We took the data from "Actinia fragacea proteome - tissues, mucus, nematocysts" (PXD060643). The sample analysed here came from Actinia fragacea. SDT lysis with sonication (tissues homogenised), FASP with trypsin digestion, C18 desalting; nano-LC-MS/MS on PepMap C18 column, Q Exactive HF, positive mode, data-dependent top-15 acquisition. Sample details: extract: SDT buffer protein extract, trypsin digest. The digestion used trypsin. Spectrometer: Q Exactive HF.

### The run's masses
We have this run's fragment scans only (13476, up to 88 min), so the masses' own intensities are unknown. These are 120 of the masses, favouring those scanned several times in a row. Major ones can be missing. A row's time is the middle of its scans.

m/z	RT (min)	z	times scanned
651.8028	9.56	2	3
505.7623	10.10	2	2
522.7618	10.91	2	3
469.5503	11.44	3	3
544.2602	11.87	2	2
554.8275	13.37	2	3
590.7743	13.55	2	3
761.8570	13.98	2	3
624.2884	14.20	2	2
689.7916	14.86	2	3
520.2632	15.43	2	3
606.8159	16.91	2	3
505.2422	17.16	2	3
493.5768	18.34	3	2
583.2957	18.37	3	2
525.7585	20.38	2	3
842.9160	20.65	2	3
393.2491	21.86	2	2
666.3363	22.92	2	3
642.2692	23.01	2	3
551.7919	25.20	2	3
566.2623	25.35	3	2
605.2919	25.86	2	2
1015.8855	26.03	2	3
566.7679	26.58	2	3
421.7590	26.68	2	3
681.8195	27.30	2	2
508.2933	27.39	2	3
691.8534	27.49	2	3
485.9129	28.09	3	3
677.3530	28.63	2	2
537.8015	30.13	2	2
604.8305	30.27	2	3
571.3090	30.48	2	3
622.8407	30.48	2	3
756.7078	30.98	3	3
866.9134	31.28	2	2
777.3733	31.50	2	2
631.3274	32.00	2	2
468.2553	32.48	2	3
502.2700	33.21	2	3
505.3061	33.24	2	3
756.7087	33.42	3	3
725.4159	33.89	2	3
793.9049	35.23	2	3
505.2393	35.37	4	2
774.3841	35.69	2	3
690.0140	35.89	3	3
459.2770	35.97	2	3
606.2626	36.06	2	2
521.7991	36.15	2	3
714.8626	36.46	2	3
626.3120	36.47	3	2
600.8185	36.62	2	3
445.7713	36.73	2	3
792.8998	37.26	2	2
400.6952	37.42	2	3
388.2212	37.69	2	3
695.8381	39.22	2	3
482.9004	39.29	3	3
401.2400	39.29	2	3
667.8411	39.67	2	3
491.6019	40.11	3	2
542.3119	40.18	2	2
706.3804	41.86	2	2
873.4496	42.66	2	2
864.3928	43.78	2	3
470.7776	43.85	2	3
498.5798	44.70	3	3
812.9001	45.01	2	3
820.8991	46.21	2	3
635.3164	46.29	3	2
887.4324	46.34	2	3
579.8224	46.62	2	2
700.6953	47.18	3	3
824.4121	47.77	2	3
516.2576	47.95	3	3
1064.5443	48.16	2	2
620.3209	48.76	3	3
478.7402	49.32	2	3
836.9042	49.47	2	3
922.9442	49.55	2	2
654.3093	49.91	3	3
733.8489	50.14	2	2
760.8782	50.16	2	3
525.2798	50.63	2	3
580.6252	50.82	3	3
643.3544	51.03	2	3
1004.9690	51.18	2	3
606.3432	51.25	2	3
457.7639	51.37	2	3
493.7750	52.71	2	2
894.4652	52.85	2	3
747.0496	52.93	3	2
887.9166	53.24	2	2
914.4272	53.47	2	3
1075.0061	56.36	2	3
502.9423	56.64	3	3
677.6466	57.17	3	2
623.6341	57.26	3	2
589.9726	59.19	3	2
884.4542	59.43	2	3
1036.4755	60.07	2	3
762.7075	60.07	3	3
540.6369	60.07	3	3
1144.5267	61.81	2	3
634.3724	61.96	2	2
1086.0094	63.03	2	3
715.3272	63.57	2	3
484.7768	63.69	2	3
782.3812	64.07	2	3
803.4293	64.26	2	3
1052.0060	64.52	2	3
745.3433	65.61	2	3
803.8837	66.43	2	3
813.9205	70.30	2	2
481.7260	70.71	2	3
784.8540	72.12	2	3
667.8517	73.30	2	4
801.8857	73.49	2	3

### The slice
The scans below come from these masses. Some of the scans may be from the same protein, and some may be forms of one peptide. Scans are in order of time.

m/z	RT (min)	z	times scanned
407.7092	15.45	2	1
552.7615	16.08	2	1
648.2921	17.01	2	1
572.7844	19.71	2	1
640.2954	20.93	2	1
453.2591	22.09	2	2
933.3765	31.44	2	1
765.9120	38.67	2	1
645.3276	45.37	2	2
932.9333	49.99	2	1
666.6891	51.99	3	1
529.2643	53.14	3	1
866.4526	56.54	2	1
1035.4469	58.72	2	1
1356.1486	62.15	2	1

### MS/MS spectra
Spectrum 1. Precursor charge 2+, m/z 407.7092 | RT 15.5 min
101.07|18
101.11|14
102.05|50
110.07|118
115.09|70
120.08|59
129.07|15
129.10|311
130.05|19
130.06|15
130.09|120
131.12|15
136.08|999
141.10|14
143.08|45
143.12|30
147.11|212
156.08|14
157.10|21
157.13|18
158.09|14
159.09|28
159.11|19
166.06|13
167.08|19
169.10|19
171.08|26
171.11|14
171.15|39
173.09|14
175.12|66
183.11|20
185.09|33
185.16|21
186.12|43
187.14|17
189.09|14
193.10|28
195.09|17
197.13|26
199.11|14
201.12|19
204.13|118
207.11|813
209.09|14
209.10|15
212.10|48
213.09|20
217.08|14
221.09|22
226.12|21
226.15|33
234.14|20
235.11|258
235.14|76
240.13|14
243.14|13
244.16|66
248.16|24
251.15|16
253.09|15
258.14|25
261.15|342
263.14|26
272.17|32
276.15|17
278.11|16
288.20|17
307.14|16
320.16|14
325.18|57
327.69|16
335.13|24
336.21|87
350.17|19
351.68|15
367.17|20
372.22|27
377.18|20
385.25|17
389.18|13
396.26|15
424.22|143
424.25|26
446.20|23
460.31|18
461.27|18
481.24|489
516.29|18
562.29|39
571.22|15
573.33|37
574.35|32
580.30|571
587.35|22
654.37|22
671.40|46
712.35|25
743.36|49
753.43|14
Peak annotations: 147.11 [y1 +K], 204.13 [y2 +G], 261.15 [y3 +G], 424.22 [y4 +Y], 481.24 [y5 +G], 580.30 [y6 +V], 743.36 [y7 +Y], 235.11 [b2 +AY], 129.10 [y1-H2O], 130.09 [y1-NH3], 186.12 [y2-H2O], 243.14 [y3-H2O], 207.11 [a2], 157.10 [int(VG)], 193.10 [int(GY-CO)], 221.09 [int(GY)], 235.14 [int(YV-CO)], 263.14 [int(YV)], 278.11 [int(GYG)], 320.16 [int(YVG)], 335.13 [int(GYGG)], 377.18 [int(VGYG)], 101.11 [imm. K], 136.08 [imm. Y]
Leading candidate: AYVGYGGK
Match confidence: 99%
Protein: Natterin-4-like (LOC116306141, A0A6P8IY19, Actinia tenebrosa)

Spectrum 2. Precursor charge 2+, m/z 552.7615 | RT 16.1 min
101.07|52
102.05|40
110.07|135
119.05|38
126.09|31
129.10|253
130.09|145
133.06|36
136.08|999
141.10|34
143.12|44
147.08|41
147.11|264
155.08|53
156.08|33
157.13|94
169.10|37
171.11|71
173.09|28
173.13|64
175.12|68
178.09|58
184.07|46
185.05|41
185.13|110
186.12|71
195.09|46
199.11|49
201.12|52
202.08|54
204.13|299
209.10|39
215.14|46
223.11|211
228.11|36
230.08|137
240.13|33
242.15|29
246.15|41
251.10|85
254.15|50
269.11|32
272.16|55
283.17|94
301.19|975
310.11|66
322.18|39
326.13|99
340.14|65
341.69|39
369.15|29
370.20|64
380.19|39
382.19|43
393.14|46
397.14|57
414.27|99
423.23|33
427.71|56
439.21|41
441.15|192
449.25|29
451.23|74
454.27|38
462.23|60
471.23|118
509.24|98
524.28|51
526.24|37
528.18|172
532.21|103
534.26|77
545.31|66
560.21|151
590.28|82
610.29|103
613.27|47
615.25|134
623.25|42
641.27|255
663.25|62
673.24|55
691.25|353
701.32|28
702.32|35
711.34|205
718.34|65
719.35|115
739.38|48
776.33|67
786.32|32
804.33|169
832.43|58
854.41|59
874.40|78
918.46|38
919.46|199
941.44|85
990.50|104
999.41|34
Peak annotations: 147.11 [y1 +K], 204.13 [y2 +G], 301.19 [y3 +P], 414.27 [y4 +I], 545.31 [y5 +M], 341.69 [y6²⁺ +H], 739.38 [y7 +G], 370.20 [y7²⁺], 854.41 [y8 +D], 427.71 [y8²⁺], 941.44 [y9 +S], 471.23 [y9²⁺], 251.10 [b2 +YS], 560.21 [b5 +DGH], 691.25 [b6 +M], 804.33 [b7 +I], 129.10 [y1-H2O], 130.09 [y1-NH3], 186.12 [y2-H2O], 283.17 [y3-H2O], 673.24 [b6-H2O], 786.32 [b7-H2O], 223.11 [a2], 532.21 [a5], 663.25 [a6], 776.33 [a7], 155.08 [int(PG)], 195.09 [int(GH)], 269.11 [int(HM)], 310.11 [int(DGH)], 326.13 [int(GHM)], 382.19 [int(HMI)], 397.14 [int(SDGH)], 439.21 [int(GHMI)], 441.15 [int(DGHM)], 110.07 [imm. H], 136.08 [imm. Y]
Leading candidate: YSDGHMIPGK
Match confidence: 99%
Protein: Natterin-4-like (LOC116306141, A0A6P8IY19, Actinia tenebrosa)

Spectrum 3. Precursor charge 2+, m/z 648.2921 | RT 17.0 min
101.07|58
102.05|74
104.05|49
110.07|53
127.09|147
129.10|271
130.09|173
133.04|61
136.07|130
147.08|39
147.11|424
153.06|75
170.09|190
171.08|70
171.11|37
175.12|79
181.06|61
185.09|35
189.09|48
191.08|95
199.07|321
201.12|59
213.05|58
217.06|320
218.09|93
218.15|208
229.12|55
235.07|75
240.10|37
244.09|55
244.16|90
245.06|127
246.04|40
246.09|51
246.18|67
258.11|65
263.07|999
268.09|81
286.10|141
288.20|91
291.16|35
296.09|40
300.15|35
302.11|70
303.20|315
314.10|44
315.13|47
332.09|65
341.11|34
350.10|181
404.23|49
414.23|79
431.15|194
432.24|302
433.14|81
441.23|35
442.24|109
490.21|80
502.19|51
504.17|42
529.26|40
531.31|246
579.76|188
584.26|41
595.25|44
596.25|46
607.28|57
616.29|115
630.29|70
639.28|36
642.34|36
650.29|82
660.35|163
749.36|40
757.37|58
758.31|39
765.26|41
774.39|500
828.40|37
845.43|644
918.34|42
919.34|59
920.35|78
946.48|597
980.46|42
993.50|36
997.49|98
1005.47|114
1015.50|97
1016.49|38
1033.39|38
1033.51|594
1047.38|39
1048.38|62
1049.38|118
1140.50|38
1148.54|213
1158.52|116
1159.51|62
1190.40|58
Peak annotations: 147.11 [y1 +K], 246.18 [y2 +V], 303.20 [y3 +G], 432.24 [y4 +E], 531.31 [y5 +V], 660.35 [y6 +E], 774.39 [y7 +N], 845.43 [y8 +A], 946.48 [y9 +T], 1033.51 [y10 +S], 1148.54 [y11 +D], 263.07 [b2 +M[+15.9949]D], 350.10 [b3 +S], 765.26 [b7], 129.10 [y1-H2O], 130.09 [y1-NH3], 414.23 [y4-H2O], 642.34 [y6-H2O], 757.37 [y7-NH3], 828.40 [y8-NH3], 1015.50 [y10-H2O], 1016.49 [y10-NH3], 199.07 [b2-CH4SO], 245.06 [b2-H2O], 286.10 [b3-CH4SO], 332.09 [b3-H2O], 433.14 [b4-H2O], 504.17 [b5-H2O], 235.07 [a2], 616.29 [p-CH4SO²⁺], 639.28 [p-H2O²⁺], 171.08 [int(ST-H2O)], 189.09 [int(ST)], 201.12 [int(EV-CO)], 229.12 [int(EV)], 244.09 [int(NE)], 315.13 [int(ANE)], 102.05 [imm. E], 104.05 [imm. M]
Leading candidate: M[+15.9949]DSTANEVEGVK
Match confidence: 99%
Protein: Protein disulfide-isomerase (LOC116295368, A0A6P8I2E5, Actinia tenebrosa)

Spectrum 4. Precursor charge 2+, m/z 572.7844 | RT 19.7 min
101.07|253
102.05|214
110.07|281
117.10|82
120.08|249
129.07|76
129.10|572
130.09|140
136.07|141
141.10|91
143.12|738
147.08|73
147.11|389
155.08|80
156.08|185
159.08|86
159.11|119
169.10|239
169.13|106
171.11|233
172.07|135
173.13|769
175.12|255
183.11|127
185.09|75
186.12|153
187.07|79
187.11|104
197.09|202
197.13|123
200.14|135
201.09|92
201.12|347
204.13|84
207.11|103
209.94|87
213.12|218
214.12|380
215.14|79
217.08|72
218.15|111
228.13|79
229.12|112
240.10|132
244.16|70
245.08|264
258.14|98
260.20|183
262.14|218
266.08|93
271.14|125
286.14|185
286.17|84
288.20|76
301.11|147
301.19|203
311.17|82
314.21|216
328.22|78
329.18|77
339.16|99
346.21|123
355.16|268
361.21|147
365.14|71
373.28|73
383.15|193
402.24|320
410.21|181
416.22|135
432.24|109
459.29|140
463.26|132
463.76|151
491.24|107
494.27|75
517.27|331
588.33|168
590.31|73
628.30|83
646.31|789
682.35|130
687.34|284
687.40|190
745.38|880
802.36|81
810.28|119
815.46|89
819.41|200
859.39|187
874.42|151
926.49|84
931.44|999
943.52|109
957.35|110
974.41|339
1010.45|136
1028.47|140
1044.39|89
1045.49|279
Peak annotations: 175.12 [y1 +R], 288.20 [y2 +L], 402.24 [y3 +N], 517.27 [y4 +D], 646.31 [y5 +E], 745.38 [y6 +V], 874.42 [y7 +E], 931.44 [y8 +G], 1045.49 [y9 +N], 214.12 [b2 +VN], 271.14 [b3 +G], 197.09 [b2-NH3], 383.15 [b4-NH3], 186.12 [a2], 286.14 [int(GEV)], 301.11 [int(NGE)], 102.05 [imm. E]
Leading candidate: VNGEVEDNLR
Match confidence: 99%
Protein: Protein disulfide-isomerase (LOC116295368, A0A6P8I2E5, Actinia tenebrosa)

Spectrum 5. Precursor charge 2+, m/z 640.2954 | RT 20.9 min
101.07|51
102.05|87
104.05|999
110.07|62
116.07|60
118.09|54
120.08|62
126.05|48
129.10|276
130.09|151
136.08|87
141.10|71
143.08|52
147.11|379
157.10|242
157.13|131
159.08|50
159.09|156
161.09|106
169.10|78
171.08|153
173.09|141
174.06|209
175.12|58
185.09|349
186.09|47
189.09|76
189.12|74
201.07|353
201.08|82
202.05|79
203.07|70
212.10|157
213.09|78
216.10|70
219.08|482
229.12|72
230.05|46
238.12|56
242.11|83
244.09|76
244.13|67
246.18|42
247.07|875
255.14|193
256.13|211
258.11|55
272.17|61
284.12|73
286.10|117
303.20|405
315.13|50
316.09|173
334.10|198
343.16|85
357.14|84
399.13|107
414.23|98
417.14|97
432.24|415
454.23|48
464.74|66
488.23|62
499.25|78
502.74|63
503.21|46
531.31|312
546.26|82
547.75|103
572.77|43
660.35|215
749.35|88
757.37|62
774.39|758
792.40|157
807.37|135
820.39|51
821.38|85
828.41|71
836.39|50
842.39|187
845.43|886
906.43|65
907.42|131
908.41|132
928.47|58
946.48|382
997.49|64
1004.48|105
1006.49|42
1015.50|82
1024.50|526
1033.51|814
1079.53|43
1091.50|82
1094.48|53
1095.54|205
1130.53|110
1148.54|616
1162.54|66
Relative to scan 3, this peptide measures about 15.99 Da lighter. Shared peaks include scan 3's y4, y5, y6, y7, y8, y9, y10 and y11. Shifted by that mass: that scan's b2 to 247.07, b3 to 334.10.
Peak annotations: 147.11 [y1 +K], 246.18 [y2 +V], 303.20 [y3 +G], 432.24 [y4 +E], 531.31 [y5 +V], 660.35 [y6 +E], 774.39 [y7 +N], 845.43 [y8 +A], 946.48 [y9 +T], 1033.51 [y10 +S], 1148.54 [y11 +D], 247.07 [b2 +MD], 334.10 [b3 +S], 129.10 [y1-H2O], 130.09 [y1-NH3], 414.23 [y4-H2O], 757.37 [y7-NH3], 828.41 [y8-NH3], 928.47 [y9-H2O], 464.74 [y9-H2O²⁺], 1015.50 [y10-H2O], 1130.53 [y11-H2O], 316.09 [b3-H2O], 417.14 [b4-H2O], 219.08 [a2], 157.10 [int(GV)], 161.09 [int(ST-CO)], 171.08 [int(ST-H2O)], 173.09 [int(TA)], 186.09 [int(AN)], 189.09 [int(ST)], 203.07 [int(DS)], 216.10 [int(NE-CO)], 229.12 [int(EV)], 244.09 [int(NE)], 315.13 [int(ANE)], 343.16 [int(NEV)], 102.05 [imm. E], 104.05 [imm. M]
Leading candidate: MDSTANEVEGVK
Match confidence: 99%
Protein: Protein disulfide-isomerase (LOC116295368, A0A6P8I2E5, Actinia tenebrosa)

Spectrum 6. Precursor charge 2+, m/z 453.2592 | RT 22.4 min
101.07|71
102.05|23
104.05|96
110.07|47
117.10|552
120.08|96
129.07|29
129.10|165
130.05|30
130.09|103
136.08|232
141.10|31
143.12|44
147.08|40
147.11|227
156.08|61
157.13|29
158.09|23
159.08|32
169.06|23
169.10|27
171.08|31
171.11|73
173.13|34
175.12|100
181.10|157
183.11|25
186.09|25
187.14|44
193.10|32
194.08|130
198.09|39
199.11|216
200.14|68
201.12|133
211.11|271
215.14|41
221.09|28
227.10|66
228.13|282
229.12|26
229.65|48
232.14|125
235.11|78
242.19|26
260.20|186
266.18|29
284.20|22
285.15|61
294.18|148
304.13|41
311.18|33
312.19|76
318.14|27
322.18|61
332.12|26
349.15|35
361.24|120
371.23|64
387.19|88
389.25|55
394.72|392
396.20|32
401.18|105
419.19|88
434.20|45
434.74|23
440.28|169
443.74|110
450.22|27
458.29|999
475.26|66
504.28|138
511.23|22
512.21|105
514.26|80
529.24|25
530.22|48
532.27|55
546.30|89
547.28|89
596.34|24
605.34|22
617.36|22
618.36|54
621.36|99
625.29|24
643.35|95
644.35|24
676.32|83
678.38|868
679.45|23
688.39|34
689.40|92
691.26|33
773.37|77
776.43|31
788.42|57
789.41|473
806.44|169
Peak annotations: 147.11 [y1 +K], 260.20 [y2 +I], 361.24 [y3 +T], 458.29 [y4 +P], 229.65 [y4²⁺], 621.36 [y5 +Y], 311.18 [y5²⁺], 678.38 [y6 +G], 806.44 [y7 +Q], 228.13 [b2 +VQ], 285.15 [b3 +G], 129.10 [y1-H2O], 130.09 [y1-NH3], 242.19 [y2-H2O], 440.28 [y4-H2O], 788.42 [y7-H2O], 789.41 [y7-NH3], 394.72 [y7-H2O²⁺], 211.11 [b2-NH3], 200.14 [a2], 158.09 [int(QG-CO)], 171.11 [int(PT-CO)], 181.10 [int(PT-H2O)], 186.09 [int(QG)], 187.14 [int(TI-CO)], 193.10 [int(GY-CO)], 199.11 [int(PT)], 215.14 [int(TI)], 221.09 [int(GY)], 294.18 [int(PTI-H2O)], 312.19 [int(PTI)], 318.14 [int(GYP)], 349.15 [int(QGY)], 419.19 [int(GYPT)], 101.07 [imm. Q], 136.08 [imm. Y]
Leading candidate: VQGYPTIK
Match confidence: 50%
Runners-up: VQGYPTLK 50%
These differ only by I and L, which have the same mass.
Protein: Protein disulfide-isomerase (LOC116295368, A0A6P8I2E5, Actinia tenebrosa)

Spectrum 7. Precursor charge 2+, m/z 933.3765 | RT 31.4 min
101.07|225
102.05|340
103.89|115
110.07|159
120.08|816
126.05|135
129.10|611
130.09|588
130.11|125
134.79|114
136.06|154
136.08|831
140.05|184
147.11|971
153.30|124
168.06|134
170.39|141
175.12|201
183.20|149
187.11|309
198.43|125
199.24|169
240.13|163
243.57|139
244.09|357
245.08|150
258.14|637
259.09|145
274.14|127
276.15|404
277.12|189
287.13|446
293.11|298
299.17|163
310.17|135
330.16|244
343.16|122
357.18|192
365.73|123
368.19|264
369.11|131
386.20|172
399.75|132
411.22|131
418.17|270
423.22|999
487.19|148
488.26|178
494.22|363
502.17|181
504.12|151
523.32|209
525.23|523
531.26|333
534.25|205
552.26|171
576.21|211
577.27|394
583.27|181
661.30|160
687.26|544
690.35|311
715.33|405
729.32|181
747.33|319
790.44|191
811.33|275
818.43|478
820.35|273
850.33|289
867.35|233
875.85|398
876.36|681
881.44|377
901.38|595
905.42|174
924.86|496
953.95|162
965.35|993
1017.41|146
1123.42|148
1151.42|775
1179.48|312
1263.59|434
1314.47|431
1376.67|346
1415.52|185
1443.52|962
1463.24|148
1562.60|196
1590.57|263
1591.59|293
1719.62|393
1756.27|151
Peak annotations: 147.11 [y1 +K], 276.15 [y2 +E], 423.22 [y3 +F], 552.26 [y4 +E], 715.33 [y5 +Y], 901.38 [y7 +GE], 1179.48 [y9 +YD], 811.33 [y13²⁺], 875.85 [y14²⁺ +E], 245.08 [b2 +DE], 687.26 [b6], 850.33 [b7 +Y], 965.35 [b8 +D], 1151.42 [b10 +GE], 576.21 [b10²⁺], 1314.47 [b11 +Y], 1443.52 [b12 +E], 1590.57 [b13 +F], 1719.62 [b14 +E], 129.10 [y1-H2O], 130.09 [y1-NH3], 258.14 [y2-H2O], 534.25 [y4-H2O], 867.35 [y14-NH3²⁺], 1123.42 [a10], 1415.52 [a12], 1562.60 [a13], 924.86 [p-NH3²⁺], 277.12 [int(EF)], 293.11 [int(EY)], 102.05 [imm. E], 120.08 [imm. F], 136.08 [imm. Y], 876.36 [y14²⁺ M+1], 1591.59 [b13 M+1]
Leading candidate: DEGRNDYDGEYEFEK
Match confidence: 99%
Protein: Protein disulfide-isomerase (LOC116295368, A0A6P8I2E5, Actinia tenebrosa)

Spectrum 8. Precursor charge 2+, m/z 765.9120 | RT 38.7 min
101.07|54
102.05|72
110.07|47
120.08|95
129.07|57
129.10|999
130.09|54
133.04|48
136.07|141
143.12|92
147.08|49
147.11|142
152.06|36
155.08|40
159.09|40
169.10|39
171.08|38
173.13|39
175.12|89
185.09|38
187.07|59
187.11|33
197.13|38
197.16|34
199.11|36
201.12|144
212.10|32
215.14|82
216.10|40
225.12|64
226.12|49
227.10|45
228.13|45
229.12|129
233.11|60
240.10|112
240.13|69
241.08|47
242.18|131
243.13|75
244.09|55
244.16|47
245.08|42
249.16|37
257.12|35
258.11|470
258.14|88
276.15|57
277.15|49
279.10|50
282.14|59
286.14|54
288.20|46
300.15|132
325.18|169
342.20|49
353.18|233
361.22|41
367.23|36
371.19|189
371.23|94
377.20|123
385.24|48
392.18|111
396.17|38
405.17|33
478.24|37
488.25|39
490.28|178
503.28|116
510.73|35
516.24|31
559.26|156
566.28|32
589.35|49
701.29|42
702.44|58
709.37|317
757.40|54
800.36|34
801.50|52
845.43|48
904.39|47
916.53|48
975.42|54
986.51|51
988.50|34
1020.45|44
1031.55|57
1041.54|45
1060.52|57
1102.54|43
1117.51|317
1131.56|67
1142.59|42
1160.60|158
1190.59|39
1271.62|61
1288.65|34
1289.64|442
Peak annotations: 147.11 [y1 +K], 276.15 [y2 +E], 377.20 [y3 +T], 490.28 [y4 +L], 589.35 [y5 +V], 702.44 [y6 +L], 801.50 [y7 +V], 916.53 [y8 +D], 1031.55 [y9 +D], 1160.60 [y10 +E], 1289.64 [y11 +E], 709.37 [y12²⁺ +K], 242.18 [b2 +IK], 371.23 [b3 +E], 1041.54 [b9], 129.10 [y1-H2O], 130.09 [y1-NH3], 258.14 [y2-H2O], 1142.59 [y10-H2O], 1271.62 [y11-H2O], 757.40 [p-NH3²⁺], 102.05 [imm. E]
Leading candidate: IKEEDDVLVLTEK
Match confidence: 90%
Protein: Protein disulfide-isomerase (LOC116295368, A0A6P8I2E5, Actinia tenebrosa)

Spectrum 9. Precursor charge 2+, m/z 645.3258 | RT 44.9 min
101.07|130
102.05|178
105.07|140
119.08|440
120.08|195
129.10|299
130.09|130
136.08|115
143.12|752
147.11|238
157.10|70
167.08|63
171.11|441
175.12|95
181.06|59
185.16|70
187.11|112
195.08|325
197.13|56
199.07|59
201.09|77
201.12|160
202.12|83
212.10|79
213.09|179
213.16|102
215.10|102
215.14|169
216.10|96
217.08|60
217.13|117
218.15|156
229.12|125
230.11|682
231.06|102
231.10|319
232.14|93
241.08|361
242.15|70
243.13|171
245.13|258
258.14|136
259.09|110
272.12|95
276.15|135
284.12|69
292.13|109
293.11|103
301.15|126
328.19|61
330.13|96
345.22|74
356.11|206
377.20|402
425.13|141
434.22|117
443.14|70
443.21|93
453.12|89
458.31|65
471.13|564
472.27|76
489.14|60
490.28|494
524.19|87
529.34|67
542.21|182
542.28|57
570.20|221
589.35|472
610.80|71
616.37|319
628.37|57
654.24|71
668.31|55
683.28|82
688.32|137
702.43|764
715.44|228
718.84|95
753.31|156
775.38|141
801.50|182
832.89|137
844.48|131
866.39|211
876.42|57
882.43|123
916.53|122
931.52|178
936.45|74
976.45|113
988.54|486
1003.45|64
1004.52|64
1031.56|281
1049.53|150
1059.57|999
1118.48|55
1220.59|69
Relative to scan 8, this peptide measures about 241.17 Da lighter. Recurring here: that scan's y2, y3, y4, y5, y6, y7, y8 and y9.
Peak annotations: 147.11 [y1 +K], 276.15 [y2 +E], 377.20 [y3 +T], 490.28 [y4 +L], 589.35 [y5 +V], 702.43 [y6 +L], 801.50 [y7 +V], 916.53 [y8 +D], 1031.56 [y9 +D], 259.09 [b2 +EE], 489.14 [b4 +DD], 129.10 [y1-H2O], 130.09 [y1-NH3], 258.14 [y2-H2O], 472.27 [y4-H2O], 241.08 [b2-H2O], 356.11 [b3-H2O], 471.13 [b4-H2O], 570.20 [b5-H2O], 683.28 [b6-H2O], 102.05 [a1], 231.10 [a2], 328.19 [int(DVL)], 330.13 [int(DDV)], 443.21 [int(DDVL)]
Leading candidate: EEDDVLVLTEK
Match confidence: 99%
Protein: Protein disulfide-isomerase (LOC116295368, A0A6P8I2E5, Actinia tenebrosa)

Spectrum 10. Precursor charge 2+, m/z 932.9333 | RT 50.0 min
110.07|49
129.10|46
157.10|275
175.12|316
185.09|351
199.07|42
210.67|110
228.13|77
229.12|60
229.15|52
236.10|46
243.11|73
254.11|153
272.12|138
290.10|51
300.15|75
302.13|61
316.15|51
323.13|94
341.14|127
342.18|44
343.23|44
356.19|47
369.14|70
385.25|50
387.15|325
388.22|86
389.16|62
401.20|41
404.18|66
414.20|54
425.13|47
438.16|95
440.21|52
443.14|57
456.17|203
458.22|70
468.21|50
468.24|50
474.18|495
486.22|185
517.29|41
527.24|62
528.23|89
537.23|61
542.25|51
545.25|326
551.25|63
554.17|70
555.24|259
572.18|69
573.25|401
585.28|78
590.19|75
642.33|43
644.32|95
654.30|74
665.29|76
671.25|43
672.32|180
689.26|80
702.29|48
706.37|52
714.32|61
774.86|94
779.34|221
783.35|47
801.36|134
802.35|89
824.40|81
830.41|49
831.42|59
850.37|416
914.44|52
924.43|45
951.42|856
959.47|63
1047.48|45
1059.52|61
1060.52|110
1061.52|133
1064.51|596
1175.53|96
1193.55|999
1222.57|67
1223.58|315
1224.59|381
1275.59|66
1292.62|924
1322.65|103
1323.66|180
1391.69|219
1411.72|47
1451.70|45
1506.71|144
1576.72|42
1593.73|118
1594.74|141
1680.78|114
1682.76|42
Peak annotations: 175.12 [y1 +R], 404.18 [y3 +ND], 551.25 [y4 +F], 665.29 [y5 +N], 779.34 [y6 +N], 850.37 [y7 +A], 951.42 [y8 +T], 1064.51 [y9 +L], 1193.55 [y10 +E], 1292.62 [y11 +V], 1391.69 [y12 +V], 1506.71 [y13 +D], 1593.73 [y14 +S], 1680.78 [y15 +S], 185.09 [b2 +SP], 272.12 [b3 +S], 474.18 [b5 +SD], 573.25 [b6 +V], 672.32 [b7 +V], 801.36 [b8 +E], 914.44 [b9 +L], 1047.48 [y9-NH3], 1175.53 [y10-H2O], 1275.59 [y11-NH3], 1576.72 [y14-NH3], 254.11 [b3-H2O], 341.14 [b4-H2O], 456.17 [b5-H2O], 555.24 [b6-H2O], 654.30 [b7-H2O], 783.35 [b8-H2O], 157.10 [a2], 545.25 [a6], 644.32 [a7], 924.43 [p-NH3²⁺], 229.12 [int(VE)], 290.10 [int(SSD)], 302.13 [int(SDV)], 387.15 [int(PSSD)], 389.16 [int(SSDV)], 401.20 [int(SDVV)], 486.22 [int(PSSDV)], 585.28 [int(PSSDVV)], 1594.74 [y14 M+1]
Leading candidate: SPSSDVVELTANNFNDR
Match confidence: 99%
Protein: protein disulfide-isomerase (LOC116298807, A0A6P8I3T1, Actinia tenebrosa)

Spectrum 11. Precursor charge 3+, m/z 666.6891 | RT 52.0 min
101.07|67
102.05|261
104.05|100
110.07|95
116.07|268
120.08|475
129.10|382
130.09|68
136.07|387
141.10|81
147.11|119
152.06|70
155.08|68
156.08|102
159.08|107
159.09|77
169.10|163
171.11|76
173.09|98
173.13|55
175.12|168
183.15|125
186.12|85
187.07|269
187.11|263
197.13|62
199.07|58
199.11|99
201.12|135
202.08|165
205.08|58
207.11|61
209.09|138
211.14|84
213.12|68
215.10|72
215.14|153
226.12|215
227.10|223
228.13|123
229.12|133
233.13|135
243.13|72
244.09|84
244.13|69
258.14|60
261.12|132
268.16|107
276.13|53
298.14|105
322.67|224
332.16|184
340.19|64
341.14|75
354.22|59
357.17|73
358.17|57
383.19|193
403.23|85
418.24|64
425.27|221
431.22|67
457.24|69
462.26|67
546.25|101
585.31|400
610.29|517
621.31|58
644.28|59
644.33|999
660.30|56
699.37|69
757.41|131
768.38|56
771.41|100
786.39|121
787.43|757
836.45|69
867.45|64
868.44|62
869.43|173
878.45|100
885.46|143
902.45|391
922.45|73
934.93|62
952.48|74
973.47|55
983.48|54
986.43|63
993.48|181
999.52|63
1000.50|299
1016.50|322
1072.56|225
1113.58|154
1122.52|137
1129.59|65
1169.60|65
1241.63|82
Peak annotations: 175.12 [y1 +R], 418.24 [y3 +KD], 644.33 [y5 +PE], 322.67 [y5²⁺], 757.41 [y6 +I], 1000.50 [y8 +NE], 1113.58 [y9 +L], 771.41 [y13²⁺], 878.45 [y15²⁺ +DV], 358.17 [b3 +NKD], 457.24 [b4 +V], 699.37 [b6 +IE], 786.39 [b7 +S], 885.46 [b8 +V], 1241.63 [b11 +LNE], 621.31 [b11²⁺], 869.43 [y7-NH3], 983.48 [y8-NH3], 226.12 [b2-NH3], 341.14 [b3-NH3], 768.38 [b7-H2O], 867.45 [b8-H2O], 868.44 [b8-NH3], 999.52 [p²⁺], 340.19 [int(EIP)], 357.17 [int(LNE)], 102.05 [imm. E]
Leading candidate: NKDVIESVLNEIPEKDR
Match confidence: 98%
Protein: Serine/threonine-protein phosphatase 6 regulatory subunit 3-like (LOC116301048, A0A6P8IGW5, Actinia tenebrosa)

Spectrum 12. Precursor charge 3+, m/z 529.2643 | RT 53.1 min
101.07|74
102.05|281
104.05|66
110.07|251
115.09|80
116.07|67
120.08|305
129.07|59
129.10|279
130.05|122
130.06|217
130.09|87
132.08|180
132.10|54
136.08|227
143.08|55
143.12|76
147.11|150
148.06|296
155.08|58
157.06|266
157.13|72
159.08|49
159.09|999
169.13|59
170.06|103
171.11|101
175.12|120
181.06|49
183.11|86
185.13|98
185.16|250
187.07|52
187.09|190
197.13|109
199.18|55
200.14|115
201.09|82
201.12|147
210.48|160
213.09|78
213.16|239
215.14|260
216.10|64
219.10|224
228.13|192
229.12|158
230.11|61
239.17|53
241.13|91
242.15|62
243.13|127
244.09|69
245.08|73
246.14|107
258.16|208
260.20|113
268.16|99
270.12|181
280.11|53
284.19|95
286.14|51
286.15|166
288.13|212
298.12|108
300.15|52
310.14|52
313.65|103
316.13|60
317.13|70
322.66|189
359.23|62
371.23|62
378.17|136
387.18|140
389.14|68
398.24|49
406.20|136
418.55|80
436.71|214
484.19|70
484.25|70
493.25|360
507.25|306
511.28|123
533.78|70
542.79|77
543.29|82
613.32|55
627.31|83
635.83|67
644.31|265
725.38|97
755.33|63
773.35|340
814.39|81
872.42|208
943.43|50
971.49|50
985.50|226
Peak annotations: 175.12 [y1 +R], 406.20 [y4 +SSG], 507.25 [y5 +T], 644.31 [y6 +H], 322.66 [y6²⁺], 773.35 [y7 +E], 387.18 [y7²⁺], 872.42 [y8 +V], 436.71 [y8²⁺], 985.50 [y9 +L], 493.25 [y9²⁺], 542.79 [y10²⁺ +V], 635.83 [y11²⁺ +W], 316.13 [b2 +EW], 313.65 [y6-H2O²⁺], 755.33 [y7-H2O], 378.17 [y7-H2O²⁺], 484.25 [y9-H2O²⁺], 533.78 [y10-H2O²⁺], 627.31 [y11-NH3²⁺], 298.12 [b2-H2O], 484.19 [b3-H2O], 102.05 [a1], 288.13 [a2], 110.07 [imm. H], 159.09 [imm. W], 543.29 [y10²⁺ M+1]
Leading candidate: EWWVLVEHTSSGR
Match confidence: 99%
Protein: Natterin-4-like (LOC116306141, A0A6P8IY19, Actinia tenebrosa)

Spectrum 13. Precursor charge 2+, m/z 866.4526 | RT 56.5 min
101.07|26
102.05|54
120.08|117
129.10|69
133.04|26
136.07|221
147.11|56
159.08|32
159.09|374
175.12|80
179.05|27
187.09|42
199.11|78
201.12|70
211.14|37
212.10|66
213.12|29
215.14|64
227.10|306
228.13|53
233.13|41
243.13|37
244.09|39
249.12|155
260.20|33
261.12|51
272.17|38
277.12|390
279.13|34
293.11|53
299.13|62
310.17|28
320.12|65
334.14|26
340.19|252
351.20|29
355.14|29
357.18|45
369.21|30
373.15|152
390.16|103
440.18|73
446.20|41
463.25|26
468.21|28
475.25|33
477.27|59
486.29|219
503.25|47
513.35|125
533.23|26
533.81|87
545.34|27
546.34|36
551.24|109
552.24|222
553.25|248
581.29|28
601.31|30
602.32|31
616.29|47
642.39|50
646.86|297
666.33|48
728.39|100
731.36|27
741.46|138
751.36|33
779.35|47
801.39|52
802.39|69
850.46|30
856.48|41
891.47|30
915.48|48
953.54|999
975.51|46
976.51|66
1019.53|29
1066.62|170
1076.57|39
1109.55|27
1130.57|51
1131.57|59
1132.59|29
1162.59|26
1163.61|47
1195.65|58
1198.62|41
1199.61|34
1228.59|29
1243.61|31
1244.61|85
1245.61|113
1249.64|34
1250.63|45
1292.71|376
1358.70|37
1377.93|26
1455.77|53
Peak annotations: 175.12 [y1 +R], 513.35 [y4 +PLK], 642.39 [y5 +E], 741.46 [y6 +V], 856.48 [y7 +D], 953.54 [y8 +P], 477.27 [y8²⁺], 1066.62 [y9 +L], 533.81 [y9²⁺], 1195.65 [y10 +E], 1292.71 [y11 +P], 646.86 [y11²⁺], 1455.77 [y12 +Y], 728.39 [y12²⁺], 277.12 [b2 +FE], 440.18 [b3 +Y], 779.35 [b6 +PEL], 249.12 [a2], 751.36 [a6], 199.11 [int(PE-CO)], 211.14 [int(LP)], 215.14 [int(EL-CO)], 227.10 [int(PE)], 233.13 [int(YP-CO)], 243.13 [int(EL)], 261.12 [int(YP)], 293.11 [int(EY)], 340.19 [int(PEL)], 390.16 [int(EYP)], 503.25 [int(YPEL)], 102.05 [imm. E], 120.08 [imm. F], 136.07 [imm. Y]
Leading candidate: FEYPELPDVEPLKR
Match confidence: 99%
Protein: Natterin-4-like (LOC116306141, A0A6P8IY19, Actinia tenebrosa)

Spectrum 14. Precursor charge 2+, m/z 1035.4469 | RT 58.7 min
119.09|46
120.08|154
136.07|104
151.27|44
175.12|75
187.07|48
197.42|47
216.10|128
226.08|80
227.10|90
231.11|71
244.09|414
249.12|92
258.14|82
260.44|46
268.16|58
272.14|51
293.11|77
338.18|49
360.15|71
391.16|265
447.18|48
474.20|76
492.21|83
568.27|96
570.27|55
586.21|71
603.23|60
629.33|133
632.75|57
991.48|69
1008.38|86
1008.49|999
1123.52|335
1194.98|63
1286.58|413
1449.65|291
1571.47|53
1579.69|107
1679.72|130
Peak annotations: 175.12 [y1 +R], 338.18 [y2 +Y], 568.27 [y4 +ET], 1008.49 [y8], 1123.52 [y9 +D], 1286.58 [y10 +Y], 1449.65 [y11 +Y], 1679.72 [y13 +TE], 244.09 [b2 +NE], 391.16 [b3 +F], 492.21 [b4 +T], 226.08 [b2-H2O], 474.20 [b4-H2O], 603.23 [b5-H2O], 216.10 [a2], 231.11 [int(FT-H2O)], 249.12 [int(FT)], 293.11 [int(EY)], 570.27 [int(PTLEE)], 120.08 [imm. F], 136.07 [imm. Y]
Leading candidate: NEFTEYYDPTLEETYR
Match confidence: 90%
Protein: Ras-like protein rasG (LOC116291898, A0A6P8HJE7, Actinia tenebrosa)

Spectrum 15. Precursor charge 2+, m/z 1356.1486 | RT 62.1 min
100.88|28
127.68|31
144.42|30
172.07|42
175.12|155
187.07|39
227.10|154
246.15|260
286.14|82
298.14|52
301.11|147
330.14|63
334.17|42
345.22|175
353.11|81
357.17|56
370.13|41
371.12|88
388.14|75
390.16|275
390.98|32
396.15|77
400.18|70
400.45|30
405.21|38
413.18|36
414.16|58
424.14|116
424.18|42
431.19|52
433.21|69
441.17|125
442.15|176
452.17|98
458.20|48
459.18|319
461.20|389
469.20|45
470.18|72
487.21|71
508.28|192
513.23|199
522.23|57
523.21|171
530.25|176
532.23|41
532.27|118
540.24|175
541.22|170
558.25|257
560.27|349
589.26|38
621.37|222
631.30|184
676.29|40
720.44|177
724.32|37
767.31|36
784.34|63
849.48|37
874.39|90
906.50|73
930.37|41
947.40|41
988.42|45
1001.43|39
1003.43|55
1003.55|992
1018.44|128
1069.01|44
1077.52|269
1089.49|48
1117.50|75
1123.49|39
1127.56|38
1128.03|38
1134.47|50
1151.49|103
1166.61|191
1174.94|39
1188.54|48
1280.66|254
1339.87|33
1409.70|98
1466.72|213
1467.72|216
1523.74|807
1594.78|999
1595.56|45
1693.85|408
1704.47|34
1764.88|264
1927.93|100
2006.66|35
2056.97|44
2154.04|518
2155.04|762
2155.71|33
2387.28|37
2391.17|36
Peak annotations: 175.12 [y1 +R], 246.15 [y2 +A], 345.22 [y3 +V], 508.28 [y4 +Y], 621.37 [y5 +L], 720.44 [y6 +V], 849.48 [y7 +E], 906.50 [y8 +G], 1003.55 [y9 +P], 1166.61 [y10 +Y], 1280.66 [y11 +N], 1409.70 [y12 +E], 1466.72 [y13 +G], 1523.74 [y14 +G], 1594.78 [y15 +A], 1693.85 [y16 +V], 1764.88 [y17 +A], 1927.93 [y18 +Y], 2154.04 [y20 +PE], 1077.52 [y20²⁺], 459.18 [b5], 558.25 [b6 +V], 784.34 [b8 +PE], 947.40 [b9 +Y], 1018.44 [b10 +A], 1117.50 [b11 +V], 1188.54 [b12 +A], 1069.01 [y20-NH3²⁺], 441.17 [b5-H2O], 442.15 [b5-NH3], 540.24 [b6-H2O], 541.22 [b6-NH3], 767.31 [b8-NH3], 431.19 [a5], 530.25 [a6], 187.07 [int(GE)], 227.10 [int(PE)], 286.14 [int(GEV)], 301.11 [int(N[+0.9840]GQ)], 334.17 [int(YAV)], 388.14 [int(SN[+0.9840]GQ)], 390.16 [int(PEY)], 400.18 [int(N[+0.9840]GQV)], 405.21 [int(YAVA)], 461.20 [int(PEYA)], 560.27 [int(PEYAV)], 631.30 [int(PEYAVA)], 1467.72 [y13 M+1], 2155.04 [y20 M+1]
Leading candidate: ASN[+0.9840]GQVPEYAVAGGENYPGEVLYVAR
Match confidence: 80%
Runners-up: ASNGQ[+0.9840]VPEYAVAGGENYPGEVLYVAR 15%
Positional isomers that this scan does not fully resolve.
Protein: Natterin-4-like (LOC116306141, A0A6P8IY19, Actinia tenebrosa)

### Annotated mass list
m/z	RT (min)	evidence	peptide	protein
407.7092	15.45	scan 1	AYVGYGGK	Natterin-4-like (A0A6P8IY19)
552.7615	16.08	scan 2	YSDGHMIPGK	Natterin-4-like (A0A6P8IY19)
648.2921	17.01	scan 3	M[+15.9949]DSTANEVEGVK	Protein disulfide-isomerase (A0A6P8I2E5)
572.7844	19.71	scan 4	VNGEVEDNLR	Protein disulfide-isomerase (A0A6P8I2E5)
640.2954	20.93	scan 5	MDSTANEVEGVK	Protein disulfide-isomerase (A0A6P8I2E5)
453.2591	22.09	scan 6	VQGYPTIK (I or L uncertain)	Protein disulfide-isomerase (A0A6P8I2E5)
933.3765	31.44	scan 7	DEGRNDYDGEYEFEK	Protein disulfide-isomerase (A0A6P8I2E5)
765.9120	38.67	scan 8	IKEEDDVLVLTEK	Protein disulfide-isomerase (A0A6P8I2E5)
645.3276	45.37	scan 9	EEDDVLVLTEK	Protein disulfide-isomerase (A0A6P8I2E5)
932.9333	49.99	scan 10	SPSSDVVELTANNFNDR	protein disulfide-isomerase (A0A6P8I3T1)
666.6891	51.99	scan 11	NKDVIESVLNEIPEKDR	Serine/threonine-protein phosphatase 6 regulatory subunit 3-like (A0A6P8IGW5)
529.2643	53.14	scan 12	EWWVLVEHTSSGR	Natterin-4-like (A0A6P8IY19)
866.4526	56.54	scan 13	FEYPELPDVEPLKR	Natterin-4-like (A0A6P8IY19)
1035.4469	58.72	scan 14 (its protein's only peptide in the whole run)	NEFTEYYDPTLEETYR	Ras-like protein rasG (A0A6P8HJE7) (rests on one peptide)
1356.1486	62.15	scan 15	ASN[+0.9840]GQVPEYAVAGGENYPGEVLYVAR (site uncertain)	Natterin-4-like (A0A6P8IY19)

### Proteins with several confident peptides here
- Scans 1, 2, 12, 13 and 15: 5 peptides of Natterin-4-like (LOC116306141, A0A6P8IY19, Actinia tenebrosa). These scans cover residues 32-57, 134-143, 151-158, 164-176 and 184-197 of its 204 residues.
- Scans 3, 4, 5, 6, 7, 8 and 9: 6 peptides of Protein disulfide-isomerase (LOC116295368, A0A6P8I2E5, Actinia tenebrosa). These scans cover residues 20-32, 96-103, 206-220, 287-296 and 422-433 of its 517 residues.